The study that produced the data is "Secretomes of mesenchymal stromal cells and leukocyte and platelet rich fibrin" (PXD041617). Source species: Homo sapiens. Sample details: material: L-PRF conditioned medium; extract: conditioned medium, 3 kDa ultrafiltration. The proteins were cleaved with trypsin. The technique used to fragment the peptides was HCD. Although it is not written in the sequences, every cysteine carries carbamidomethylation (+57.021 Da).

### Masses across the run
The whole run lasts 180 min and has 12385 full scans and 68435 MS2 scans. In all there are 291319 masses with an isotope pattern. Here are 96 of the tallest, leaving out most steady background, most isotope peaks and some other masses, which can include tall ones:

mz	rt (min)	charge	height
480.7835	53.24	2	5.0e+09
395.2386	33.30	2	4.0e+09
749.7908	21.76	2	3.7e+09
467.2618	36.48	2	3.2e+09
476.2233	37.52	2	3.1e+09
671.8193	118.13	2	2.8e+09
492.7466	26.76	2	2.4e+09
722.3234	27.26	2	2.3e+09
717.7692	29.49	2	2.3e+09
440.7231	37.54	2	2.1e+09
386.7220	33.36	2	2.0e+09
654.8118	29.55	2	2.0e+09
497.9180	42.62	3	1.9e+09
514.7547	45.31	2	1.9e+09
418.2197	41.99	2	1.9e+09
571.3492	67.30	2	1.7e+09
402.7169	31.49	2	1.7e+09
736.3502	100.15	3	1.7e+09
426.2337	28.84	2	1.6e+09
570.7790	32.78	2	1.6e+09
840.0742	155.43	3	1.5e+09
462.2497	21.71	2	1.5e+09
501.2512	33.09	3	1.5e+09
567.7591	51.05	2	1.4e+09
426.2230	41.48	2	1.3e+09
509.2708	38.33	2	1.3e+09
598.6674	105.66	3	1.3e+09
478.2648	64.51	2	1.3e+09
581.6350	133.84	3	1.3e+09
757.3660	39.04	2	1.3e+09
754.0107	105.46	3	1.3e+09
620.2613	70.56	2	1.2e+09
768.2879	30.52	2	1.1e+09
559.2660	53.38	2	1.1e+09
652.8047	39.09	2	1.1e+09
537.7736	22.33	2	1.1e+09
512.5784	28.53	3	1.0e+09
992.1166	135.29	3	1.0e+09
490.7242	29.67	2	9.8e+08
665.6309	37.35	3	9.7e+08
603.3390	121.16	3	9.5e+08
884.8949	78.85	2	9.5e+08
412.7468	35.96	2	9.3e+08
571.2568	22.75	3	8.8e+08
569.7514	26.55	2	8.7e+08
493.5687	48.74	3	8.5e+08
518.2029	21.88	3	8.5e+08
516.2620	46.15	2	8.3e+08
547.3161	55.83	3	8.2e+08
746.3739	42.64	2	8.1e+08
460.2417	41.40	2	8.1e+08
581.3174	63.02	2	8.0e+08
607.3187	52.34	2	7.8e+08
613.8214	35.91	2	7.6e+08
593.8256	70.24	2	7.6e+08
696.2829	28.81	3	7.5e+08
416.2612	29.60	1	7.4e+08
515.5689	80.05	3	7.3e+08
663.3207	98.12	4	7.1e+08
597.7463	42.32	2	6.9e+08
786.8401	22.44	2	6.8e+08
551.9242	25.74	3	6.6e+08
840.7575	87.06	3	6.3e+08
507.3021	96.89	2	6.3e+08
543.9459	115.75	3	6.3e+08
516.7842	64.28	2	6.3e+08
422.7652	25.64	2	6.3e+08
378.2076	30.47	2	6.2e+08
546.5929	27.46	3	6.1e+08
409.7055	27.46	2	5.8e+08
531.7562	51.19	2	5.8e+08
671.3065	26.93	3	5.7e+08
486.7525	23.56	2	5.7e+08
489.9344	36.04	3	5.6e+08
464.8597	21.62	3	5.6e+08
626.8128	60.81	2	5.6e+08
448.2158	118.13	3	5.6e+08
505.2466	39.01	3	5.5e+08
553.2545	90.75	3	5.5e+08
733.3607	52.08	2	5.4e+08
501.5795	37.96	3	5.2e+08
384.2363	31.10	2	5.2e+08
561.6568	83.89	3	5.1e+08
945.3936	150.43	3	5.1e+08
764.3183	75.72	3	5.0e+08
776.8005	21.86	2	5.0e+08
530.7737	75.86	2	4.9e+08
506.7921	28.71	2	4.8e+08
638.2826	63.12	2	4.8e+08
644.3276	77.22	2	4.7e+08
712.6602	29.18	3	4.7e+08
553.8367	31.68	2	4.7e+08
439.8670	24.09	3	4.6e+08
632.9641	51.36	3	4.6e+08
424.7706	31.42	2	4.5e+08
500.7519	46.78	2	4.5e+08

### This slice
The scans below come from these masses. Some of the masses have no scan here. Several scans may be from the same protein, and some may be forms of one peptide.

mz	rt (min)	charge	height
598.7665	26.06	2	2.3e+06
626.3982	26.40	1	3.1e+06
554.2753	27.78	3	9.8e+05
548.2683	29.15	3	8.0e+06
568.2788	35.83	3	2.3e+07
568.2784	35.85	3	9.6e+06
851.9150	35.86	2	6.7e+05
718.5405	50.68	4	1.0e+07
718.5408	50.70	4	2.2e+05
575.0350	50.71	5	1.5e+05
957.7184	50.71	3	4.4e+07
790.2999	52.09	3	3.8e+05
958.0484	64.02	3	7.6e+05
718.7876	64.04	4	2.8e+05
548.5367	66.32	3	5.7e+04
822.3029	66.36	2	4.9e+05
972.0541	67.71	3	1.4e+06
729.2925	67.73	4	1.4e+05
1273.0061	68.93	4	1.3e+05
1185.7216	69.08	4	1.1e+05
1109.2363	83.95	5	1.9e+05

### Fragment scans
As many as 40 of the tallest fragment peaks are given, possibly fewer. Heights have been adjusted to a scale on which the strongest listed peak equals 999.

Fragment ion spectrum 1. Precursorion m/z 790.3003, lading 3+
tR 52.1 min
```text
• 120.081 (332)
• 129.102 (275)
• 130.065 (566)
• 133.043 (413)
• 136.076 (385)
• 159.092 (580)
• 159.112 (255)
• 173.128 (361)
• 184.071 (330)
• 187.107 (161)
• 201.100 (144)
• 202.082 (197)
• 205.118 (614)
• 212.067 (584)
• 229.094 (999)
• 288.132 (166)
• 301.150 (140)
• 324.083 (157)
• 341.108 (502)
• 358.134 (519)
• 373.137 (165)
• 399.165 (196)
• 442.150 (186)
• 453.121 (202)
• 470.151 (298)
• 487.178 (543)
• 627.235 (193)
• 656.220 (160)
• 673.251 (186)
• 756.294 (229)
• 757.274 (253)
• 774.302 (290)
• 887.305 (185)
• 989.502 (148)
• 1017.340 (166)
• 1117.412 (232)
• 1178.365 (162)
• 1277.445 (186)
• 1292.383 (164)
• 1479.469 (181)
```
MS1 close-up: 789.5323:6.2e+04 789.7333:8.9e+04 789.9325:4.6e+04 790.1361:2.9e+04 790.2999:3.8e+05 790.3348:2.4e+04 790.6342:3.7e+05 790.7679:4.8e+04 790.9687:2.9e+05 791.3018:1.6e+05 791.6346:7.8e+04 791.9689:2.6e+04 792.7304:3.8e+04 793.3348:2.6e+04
Best candidate: NNEEWTVDSCTECHCQNSV 90%
From: Thrombospondin-1 (THBS1, P07996)
Marked peaks: 205.118 [y2]; 229.094 [b2]; 358.134 [b3]; 487.178 [b4]; 673.251 [b5]; 774.302 [b6]; 187.107 [y2-H2O]; 301.150 [y3-H2O]; 887.305 [y7-NH3]; 1117.412 [y9-NH3]; 1277.445 [y10-NH3]; 212.067 [b2-NH3]; 341.108 [b3-NH3]; 470.151 [b4-NH3]; 756.294 [b6-H2O]; 757.274 [b6-NH3]; 201.100 [a2]; 184.071 [internal-NS-H2O]; 202.082 [internal-NS]; 288.132 [internal-WT]; 373.137 [internal-NEE]; 133.043 [C(cam) immonium]; 159.092 [W immonium]

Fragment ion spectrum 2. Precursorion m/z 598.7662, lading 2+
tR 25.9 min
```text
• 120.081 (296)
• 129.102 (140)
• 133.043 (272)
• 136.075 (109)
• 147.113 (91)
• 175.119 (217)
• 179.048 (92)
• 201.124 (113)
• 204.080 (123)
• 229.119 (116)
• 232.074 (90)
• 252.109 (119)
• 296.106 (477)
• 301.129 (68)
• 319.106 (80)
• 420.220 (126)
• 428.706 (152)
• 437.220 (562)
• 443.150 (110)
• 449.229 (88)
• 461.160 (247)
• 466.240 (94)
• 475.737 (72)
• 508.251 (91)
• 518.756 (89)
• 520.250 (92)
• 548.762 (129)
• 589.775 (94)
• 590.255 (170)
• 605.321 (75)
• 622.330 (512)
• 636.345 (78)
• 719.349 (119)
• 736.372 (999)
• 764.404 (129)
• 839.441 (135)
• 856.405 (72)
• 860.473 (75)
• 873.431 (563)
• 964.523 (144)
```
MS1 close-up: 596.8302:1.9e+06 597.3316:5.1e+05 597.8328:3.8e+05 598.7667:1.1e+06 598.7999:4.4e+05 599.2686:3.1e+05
Best candidate: CYHNGVQYR 99%
From: Thrombospondin-1 (THBS1, P07996)
Marked peaks: 175.119 [y1]; 466.240 [y3]; 622.330 [y5]; 736.372 [y6]; 873.431 [y7]; 437.220 [y7^2+]; 518.756 [y8^2+]; 461.160 [b3]; 719.349 [y6-NH3]; 856.405 [y7-NH3]; 428.706 [y7-NH3^2+]; 443.150 [b3-H2O]; 133.043 [a1]; 296.106 [a2]; 590.255 [parent-NH3^2+]; 252.109 [internal-HN]; 301.129 [internal-YH]; 136.075 [Y immonium]

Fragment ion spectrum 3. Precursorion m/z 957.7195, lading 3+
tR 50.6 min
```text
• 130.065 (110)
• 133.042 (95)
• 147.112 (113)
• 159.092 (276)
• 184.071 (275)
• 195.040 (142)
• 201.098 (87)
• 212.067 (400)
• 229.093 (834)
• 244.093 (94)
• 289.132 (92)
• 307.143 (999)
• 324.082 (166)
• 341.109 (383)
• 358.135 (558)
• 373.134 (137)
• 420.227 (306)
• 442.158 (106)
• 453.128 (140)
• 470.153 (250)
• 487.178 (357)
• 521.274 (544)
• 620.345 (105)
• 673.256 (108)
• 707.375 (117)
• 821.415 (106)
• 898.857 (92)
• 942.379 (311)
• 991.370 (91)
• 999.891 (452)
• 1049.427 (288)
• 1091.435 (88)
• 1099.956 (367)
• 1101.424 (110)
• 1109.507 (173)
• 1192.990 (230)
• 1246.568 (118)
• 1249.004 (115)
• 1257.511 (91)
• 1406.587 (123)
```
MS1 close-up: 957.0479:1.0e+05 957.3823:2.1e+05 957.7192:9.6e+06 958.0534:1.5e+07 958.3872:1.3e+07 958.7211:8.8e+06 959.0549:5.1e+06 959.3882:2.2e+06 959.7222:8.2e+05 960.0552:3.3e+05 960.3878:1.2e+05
Compared with scan 1, the neutral mass is about 502.26 Da heavier. Recurring here: that scan's b2, b3, b4 and b5. Shifted by that mass: that scan's y2 to 707.375 (y6 here).
Best candidate: NNEEWTVDSCTECHCQNSVTICK 99%
From: Thrombospondin-1 (THBS1, P07996)
Marked peaks: 147.112 [y1]; 307.143 [y2]; 420.227 [y3]; 521.274 [y4]; 620.345 [y5]; 707.375 [y6]; 821.415 [y7]; 1109.507 [y9]; 1246.568 [y10]; 1406.587 [y11]; 898.857 [y14^2+]; 942.379 [y15^2+]; 999.891 [y16^2+]; 1049.427 [y17^2+]; 1099.956 [y18^2+]; 1192.990 [y19^2+]; 1257.511 [y20^2+]; 229.093 [b2]; 358.135 [b3]; 487.178 [b4]; 673.256 [b5]; 289.132 [y2-H2O]; 991.370 [y16-NH3^2+]; 1091.435 [y18-NH3^2+]; 1249.004 [y20-NH3^2+]; 212.067 [b2-NH3]; 341.109 [b3-NH3]; 470.153 [b4-NH3]; 201.098 [a2]; 244.093 [internal-NE]; 373.134 [internal-NEE]; 133.042 [C(cam) immonium]; 159.092 [W immonium]

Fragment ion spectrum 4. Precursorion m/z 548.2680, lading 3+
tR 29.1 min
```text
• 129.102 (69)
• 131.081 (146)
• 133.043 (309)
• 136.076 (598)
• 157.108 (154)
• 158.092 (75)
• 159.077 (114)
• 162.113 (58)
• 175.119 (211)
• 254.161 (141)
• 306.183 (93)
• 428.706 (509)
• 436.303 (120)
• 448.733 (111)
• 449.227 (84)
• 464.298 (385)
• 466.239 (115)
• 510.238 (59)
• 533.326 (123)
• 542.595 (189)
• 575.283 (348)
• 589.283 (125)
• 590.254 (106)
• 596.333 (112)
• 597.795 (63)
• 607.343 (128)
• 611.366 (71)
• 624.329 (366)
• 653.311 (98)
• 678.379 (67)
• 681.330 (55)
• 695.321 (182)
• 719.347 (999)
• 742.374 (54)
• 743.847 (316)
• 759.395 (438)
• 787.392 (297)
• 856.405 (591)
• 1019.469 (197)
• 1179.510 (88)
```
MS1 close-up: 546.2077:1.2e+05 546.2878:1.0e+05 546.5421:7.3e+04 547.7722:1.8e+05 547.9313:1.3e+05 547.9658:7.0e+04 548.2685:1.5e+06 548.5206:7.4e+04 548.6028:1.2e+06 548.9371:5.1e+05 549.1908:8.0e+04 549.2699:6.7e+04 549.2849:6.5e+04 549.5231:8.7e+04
Best candidate: RPPLCYHN[-17.0265]GVQYR 70%
From: Thrombospondin-1 (THBS1, P07996), if the peptide is right
Marked peaks: 175.119 [y1]; 466.239 [y3]; 719.347 [y6]; 856.405 [y7]; 428.706 [y7^2+]; 1019.469 [y8]; 510.238 [y8^2+]; 590.254 [y9^2+]; 695.321 [y11^2+]; 743.847 [y12^2+]; 254.161 [b2]; 464.298 [b4]; 624.329 [b5]; 787.392 [b6]; 589.283 [b10^2+]; 653.311 [b11^2+]; 157.108 [y1-H2O]; 158.092 [y1-NH3]; 436.303 [a4]; 596.333 [a5]; 759.395 [a6]; 542.595 [parent-NH3^3+]; 133.043 [C(cam) immonium]; 136.076 [Y immonium]

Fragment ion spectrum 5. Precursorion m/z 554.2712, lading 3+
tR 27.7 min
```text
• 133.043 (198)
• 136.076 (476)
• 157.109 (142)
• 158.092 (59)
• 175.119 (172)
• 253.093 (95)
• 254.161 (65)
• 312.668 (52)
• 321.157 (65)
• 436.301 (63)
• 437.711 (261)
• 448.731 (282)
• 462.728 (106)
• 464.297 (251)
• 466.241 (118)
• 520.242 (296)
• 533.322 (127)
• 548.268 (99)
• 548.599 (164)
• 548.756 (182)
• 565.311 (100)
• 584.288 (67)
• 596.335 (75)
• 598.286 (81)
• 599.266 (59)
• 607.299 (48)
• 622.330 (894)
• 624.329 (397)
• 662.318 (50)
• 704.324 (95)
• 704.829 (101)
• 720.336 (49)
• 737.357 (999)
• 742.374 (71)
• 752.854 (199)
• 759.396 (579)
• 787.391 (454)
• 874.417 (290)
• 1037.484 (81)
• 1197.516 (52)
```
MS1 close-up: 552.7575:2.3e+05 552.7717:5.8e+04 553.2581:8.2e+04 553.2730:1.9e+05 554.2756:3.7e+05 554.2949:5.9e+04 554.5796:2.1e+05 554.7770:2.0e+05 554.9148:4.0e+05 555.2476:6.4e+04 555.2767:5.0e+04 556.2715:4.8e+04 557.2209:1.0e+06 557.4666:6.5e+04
Against scan 2, the neutral mass is about 464.27 Da heavier. Shared peaks include scan 2's y1, y3 and y5.
Best candidate: RPPLCYHN[+0.9840]GVQYR 99%
From: Thrombospondin-1 (THBS1, P07996)
Marked peaks: 175.119 [y1]; 466.241 [y3]; 565.311 [y4]; 622.330 [y5]; 737.357 [y6]; 874.417 [y7]; 437.711 [y7^2+]; 1037.484 [y8]; 1197.516 [y9]; 704.324 [y11^2+]; 752.854 [y12^2+]; 254.161 [b2]; 464.297 [b4]; 624.329 [b5]; 312.668 [b5^2+]; 787.391 [b6]; 462.728 [b7^2+]; 520.242 [b8^2+]; 548.756 [b9^2+]; 598.286 [b10^2+]; 662.318 [b11^2+]; 157.109 [y1-H2O]; 158.092 [y1-NH3]; 321.157 [y2-NH3]; 720.336 [y6-NH3]; 607.299 [b5-NH3]; 436.301 [a4]; 596.335 [a5]; 759.396 [a6]; 548.268 [parent-H2O^3+]; 548.599 [parent-NH3^3+]; 253.093 [internal-HN[+0.9840]]; 133.043 [C(cam) immonium]; 136.076 [Y immonium]; 704.829 [y11^2+ M+1]

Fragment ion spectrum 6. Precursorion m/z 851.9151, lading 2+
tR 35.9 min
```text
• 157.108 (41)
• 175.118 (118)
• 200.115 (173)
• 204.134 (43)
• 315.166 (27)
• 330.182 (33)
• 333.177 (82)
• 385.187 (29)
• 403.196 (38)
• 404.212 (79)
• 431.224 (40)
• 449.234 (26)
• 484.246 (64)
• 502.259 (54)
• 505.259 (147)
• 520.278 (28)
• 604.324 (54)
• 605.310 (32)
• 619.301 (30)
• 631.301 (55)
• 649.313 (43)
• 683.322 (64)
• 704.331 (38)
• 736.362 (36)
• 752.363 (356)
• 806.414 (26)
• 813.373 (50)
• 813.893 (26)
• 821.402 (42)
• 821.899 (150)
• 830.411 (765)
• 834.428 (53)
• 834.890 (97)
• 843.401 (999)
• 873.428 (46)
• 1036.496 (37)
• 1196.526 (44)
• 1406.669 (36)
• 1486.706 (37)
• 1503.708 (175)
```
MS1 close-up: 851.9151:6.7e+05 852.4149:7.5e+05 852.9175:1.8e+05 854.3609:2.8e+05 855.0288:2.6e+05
Against scan 5, the neutral mass is about 42.02 Da heavier. Recurring here: that scan's y1. Shifted by that mass, divided by the ion's charge: scan 5's b10^2+ to 619.301, b11^2+ to 683.322.
Best candidate: [+43.0058]-RPPLCYHNGVQYR 90%
From: Thrombospondin-1 (THBS1, P07996)
Marked peaks: 175.118 [y1]; 736.362 [y6]; 873.428 [y7]; 1036.496 [y8]; 1196.526 [y9]; 1406.669 [y11]; 1503.708 [y12]; 752.363 [y12^2+]; 200.115 [b1]; 830.411 [b6]; 619.301 [b10^2+]; 683.322 [b11^2+]; 157.108 [y1-H2O]; 605.310 [y5-NH3]; 1486.706 [y12-NH3]; 649.313 [b5-H2O]; 813.373 [b6-NH3]; 843.401 [parent-NH3^2+]

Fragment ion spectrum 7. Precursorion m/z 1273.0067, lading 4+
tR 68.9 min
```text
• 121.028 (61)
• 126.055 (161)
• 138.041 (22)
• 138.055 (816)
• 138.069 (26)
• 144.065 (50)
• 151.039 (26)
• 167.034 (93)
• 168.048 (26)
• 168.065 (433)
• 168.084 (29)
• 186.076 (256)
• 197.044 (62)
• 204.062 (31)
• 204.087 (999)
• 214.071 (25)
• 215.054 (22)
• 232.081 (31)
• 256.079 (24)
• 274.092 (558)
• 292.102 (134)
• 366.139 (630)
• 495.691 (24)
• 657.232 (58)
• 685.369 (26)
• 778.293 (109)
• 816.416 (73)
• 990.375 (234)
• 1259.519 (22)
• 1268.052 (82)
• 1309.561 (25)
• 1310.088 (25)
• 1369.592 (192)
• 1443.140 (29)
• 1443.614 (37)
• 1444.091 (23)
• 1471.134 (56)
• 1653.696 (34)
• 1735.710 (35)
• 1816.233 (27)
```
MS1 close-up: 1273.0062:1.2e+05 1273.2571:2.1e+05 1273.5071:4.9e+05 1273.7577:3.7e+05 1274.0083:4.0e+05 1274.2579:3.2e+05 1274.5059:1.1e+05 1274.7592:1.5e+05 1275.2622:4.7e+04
Best candidate: unassigned

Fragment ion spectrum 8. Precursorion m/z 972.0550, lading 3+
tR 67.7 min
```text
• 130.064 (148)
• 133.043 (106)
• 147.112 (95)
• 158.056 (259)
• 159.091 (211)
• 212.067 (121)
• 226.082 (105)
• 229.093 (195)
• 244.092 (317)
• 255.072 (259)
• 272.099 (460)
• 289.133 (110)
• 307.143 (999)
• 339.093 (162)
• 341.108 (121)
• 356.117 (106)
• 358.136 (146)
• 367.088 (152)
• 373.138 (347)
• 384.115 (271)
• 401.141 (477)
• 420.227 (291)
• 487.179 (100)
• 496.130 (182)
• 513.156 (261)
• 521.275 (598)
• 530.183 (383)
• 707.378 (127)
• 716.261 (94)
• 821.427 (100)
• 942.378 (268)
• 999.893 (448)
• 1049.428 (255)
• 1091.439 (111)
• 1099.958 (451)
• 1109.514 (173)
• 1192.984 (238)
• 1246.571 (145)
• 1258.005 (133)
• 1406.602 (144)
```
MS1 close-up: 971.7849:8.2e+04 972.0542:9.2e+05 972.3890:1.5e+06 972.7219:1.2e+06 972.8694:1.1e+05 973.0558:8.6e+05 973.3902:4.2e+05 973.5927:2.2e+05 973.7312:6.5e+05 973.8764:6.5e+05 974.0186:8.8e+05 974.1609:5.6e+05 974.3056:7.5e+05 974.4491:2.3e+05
Compared with scan 3, this peptide measures about 43.01 Da heavier. Shared peaks include that scan's y9, y10, y11, y15^2+, y16^2+, y17^2+, y18^2+ and y19^2+. Moved by the same mass: that scan's b2 to 272.099, b3 to 401.141, b4 to 530.183, b5 to 716.261.
Best candidate: [+43.0058]-NNEEWTVDSCTECHCQNSVTICK 85%
From: Thrombospondin-1 (THBS1, P07996)
Marked peaks: 147.112 [y1]; 307.143 [y2]; 420.227 [y3]; 521.275 [y4]; 707.378 [y6]; 821.427 [y7]; 1109.514 [y9]; 1246.571 [y10]; 1406.602 [y11]; 942.378 [y15^2+]; 999.893 [y16^2+]; 1049.428 [y17^2+]; 1099.958 [y18^2+]; 1192.984 [y19^2+]; 158.056 [b1]; 272.099 [b2]; 401.141 [b3]; 530.183 [b4]; 716.261 [b5]; 289.133 [y2-H2O]; 1091.439 [y18-NH3^2+]; 255.072 [b2-NH3]; 384.115 [b3-NH3]; 513.156 [b4-NH3]; 226.082 [internal-NE-H2O]; 244.092 [internal-NE]; 373.138 [internal-NEE]; 133.043 [C(cam) immonium]; 159.091 [W immonium]

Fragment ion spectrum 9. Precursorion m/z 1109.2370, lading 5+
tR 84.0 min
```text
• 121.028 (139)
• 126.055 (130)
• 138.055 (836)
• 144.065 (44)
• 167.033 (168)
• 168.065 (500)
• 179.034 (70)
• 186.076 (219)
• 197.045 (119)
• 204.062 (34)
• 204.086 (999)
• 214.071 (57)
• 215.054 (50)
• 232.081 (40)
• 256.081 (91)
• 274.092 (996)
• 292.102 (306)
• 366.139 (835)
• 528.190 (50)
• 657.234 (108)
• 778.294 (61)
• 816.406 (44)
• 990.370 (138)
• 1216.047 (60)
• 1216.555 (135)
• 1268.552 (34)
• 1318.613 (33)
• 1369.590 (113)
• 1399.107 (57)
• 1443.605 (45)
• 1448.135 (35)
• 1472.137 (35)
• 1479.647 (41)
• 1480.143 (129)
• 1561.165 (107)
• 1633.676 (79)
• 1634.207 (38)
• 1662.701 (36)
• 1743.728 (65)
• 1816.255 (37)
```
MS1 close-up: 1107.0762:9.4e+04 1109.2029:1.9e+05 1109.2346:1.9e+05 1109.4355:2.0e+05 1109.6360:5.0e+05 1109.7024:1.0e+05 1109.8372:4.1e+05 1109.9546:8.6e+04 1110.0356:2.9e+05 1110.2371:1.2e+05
Best candidate: no peptide assigned

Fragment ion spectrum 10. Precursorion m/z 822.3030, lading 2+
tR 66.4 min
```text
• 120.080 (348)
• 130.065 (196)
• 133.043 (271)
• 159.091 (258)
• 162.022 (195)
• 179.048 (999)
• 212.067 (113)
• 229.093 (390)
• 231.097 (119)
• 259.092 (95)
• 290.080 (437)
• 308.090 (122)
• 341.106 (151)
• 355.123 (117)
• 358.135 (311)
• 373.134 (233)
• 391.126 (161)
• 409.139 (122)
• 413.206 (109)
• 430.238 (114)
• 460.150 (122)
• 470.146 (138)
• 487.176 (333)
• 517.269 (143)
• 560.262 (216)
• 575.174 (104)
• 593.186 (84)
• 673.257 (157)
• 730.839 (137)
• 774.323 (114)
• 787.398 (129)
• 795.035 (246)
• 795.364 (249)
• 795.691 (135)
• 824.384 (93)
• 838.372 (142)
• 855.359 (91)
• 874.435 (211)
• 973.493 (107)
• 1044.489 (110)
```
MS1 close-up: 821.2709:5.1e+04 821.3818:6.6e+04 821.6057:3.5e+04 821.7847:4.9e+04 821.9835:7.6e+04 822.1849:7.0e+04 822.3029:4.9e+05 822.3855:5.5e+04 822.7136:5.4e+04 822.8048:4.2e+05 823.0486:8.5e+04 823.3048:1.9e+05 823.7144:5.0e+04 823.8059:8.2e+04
Relative to scan 1, this peptide measures about 725.29 Da lighter. The peaks in common include that scan's b2, b3, b4 and b5.
Best candidate: NNEEWTVDSCTEC 99%
From: Thrombospondin-1 (THBS1, P07996)
Marked peaks: 179.048 [y1]; 308.090 [y2]; 409.139 [y3]; 229.093 [b2]; 358.135 [b3]; 487.176 [b4]; 673.257 [b5]; 290.080 [y2-H2O]; 391.126 [y3-H2O]; 212.067 [b2-NH3]; 341.106 [b3-NH3]; 470.146 [b4-NH3]; 855.359 [b7-H2O]; 231.097 [internal-TE]; 259.092 [internal-EE]; 355.123 [internal-NEE-H2O]; 373.134 [internal-NEE]; 133.043 [C(cam) immonium]; 159.091 [W immonium]

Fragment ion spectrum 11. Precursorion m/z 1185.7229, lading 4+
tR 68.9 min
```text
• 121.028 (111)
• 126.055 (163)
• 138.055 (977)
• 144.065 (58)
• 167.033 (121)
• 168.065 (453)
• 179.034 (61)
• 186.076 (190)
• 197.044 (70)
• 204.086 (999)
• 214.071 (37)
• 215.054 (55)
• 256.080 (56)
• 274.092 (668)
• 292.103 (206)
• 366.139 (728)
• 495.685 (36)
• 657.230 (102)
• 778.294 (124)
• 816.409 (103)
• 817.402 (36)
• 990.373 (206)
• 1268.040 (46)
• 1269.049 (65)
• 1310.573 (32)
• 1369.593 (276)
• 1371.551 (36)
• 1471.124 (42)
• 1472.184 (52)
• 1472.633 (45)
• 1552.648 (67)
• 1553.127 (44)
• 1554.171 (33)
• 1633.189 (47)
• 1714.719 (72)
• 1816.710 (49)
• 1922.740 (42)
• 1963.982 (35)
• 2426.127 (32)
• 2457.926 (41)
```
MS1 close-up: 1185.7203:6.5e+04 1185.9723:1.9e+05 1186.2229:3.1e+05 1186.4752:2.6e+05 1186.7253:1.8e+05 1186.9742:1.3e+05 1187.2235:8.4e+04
Best candidate: unidentified

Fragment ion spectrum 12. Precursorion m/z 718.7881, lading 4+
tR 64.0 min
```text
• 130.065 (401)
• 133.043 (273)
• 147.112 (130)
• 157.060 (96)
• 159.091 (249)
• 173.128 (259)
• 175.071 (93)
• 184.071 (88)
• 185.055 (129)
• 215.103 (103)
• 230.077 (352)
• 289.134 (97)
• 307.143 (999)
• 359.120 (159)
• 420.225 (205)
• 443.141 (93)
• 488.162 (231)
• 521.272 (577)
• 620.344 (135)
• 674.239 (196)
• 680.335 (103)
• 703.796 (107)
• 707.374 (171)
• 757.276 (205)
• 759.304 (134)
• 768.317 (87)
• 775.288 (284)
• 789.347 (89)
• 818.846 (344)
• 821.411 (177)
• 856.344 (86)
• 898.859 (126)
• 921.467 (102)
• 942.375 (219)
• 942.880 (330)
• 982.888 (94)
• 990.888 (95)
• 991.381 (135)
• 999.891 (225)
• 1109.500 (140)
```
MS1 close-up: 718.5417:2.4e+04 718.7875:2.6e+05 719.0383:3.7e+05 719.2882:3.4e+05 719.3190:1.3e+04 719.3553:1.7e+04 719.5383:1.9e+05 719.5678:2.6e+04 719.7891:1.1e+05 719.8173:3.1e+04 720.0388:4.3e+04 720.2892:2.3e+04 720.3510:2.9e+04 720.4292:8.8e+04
Compared with scan 3, this peptide measures about 0.99 Da heavier. Recurring here: that scan's y4, y5, y6, y7, y9, y14^2+, y15^2+ and y16^2+. Moved by the same mass: scan 3's b2 to 230.077, b3 to 359.120, b4 to 488.162, b5 to 674.239.
Best candidate: N[+0.9840]NEEWTVDSCTECHCQNSVTICK 85%; else NN[+0.9840]EEWTVDSCTECHCQNSVTICK 15%
From: Thrombospondin-1 (THBS1, P07996)
Marked peaks, taking the likeliest candidate: 147.112 [y1]; 307.143 [y2]; 420.225 [y3]; 521.272 [y4]; 620.344 [y5]; 707.374 [y6]; 821.411 [y7]; 1109.500 [y9]; 703.796 [y11^2+]; 768.317 [y12^2+]; 818.846 [y13^2+]; 898.859 [y14^2+]; 942.375 [y15^2+]; 999.891 [y16^2+]; 230.077 [b2]; 359.120 [b3]; 488.162 [b4]; 674.239 [b5]; 775.288 [b6]; 289.134 [y2-H2O]; 759.304 [y12-H2O^2+]; 990.888 [y16-H2O^2+]; 991.381 [y16-NH3^2+]; 757.276 [b6-H2O]; 856.344 [b7-H2O]; 215.103 [internal-VD]; 133.043 [C(cam) immonium]; 159.091 [W immonium]; 942.880 [y15^2+ M+1]

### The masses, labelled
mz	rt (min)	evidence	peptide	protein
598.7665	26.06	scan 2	CYHNGVQYR	THBS1
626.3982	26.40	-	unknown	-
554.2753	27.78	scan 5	RPPLCYHN[+0.9840]GVQYR	THBS1
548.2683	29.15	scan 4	RPPLCYHN[-17.0265]GVQYR (uncertain)	THBS1, if the peptide is right
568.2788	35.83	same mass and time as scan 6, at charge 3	[+43.0058]-RPPLCYHNGVQYR	THBS1
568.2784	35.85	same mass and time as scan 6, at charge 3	[+43.0058]-RPPLCYHNGVQYR	THBS1
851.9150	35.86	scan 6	[+43.0058]-RPPLCYHNGVQYR	THBS1
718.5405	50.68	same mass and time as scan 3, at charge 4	NNEEWTVDSCTECHCQNSVTICK	THBS1
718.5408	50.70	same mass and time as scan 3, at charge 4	NNEEWTVDSCTECHCQNSVTICK	THBS1
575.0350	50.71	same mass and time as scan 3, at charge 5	NNEEWTVDSCTECHCQNSVTICK	THBS1
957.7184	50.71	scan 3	NNEEWTVDSCTECHCQNSVTICK	THBS1
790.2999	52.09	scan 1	NNEEWTVDSCTECHCQNSV	THBS1
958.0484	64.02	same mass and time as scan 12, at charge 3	N[+0.9840]NEEWTVDSCTECHCQNSVTICK (site uncertain)	THBS1
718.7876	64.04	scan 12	N[+0.9840]NEEWTVDSCTECHCQNSVTICK (site uncertain)	THBS1
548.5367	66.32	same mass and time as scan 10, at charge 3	NNEEWTVDSCTEC	THBS1
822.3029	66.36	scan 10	NNEEWTVDSCTEC	THBS1
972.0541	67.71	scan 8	[+43.0058]-NNEEWTVDSCTECHCQNSVTICK	THBS1
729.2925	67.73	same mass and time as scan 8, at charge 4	[+43.0058]-NNEEWTVDSCTECHCQNSVTICK	THBS1
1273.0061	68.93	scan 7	unknown	-
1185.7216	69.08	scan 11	unknown	-
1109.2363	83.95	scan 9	unknown	-

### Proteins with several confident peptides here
- Scans 1, 2, 3, 5, 6, 8, 10 and 12: 5 peptides of Thrombospondin-1 (THBS1, P07996). These scans cover residues 314-349 of its 1170 residues. Scan 4 may belong here too.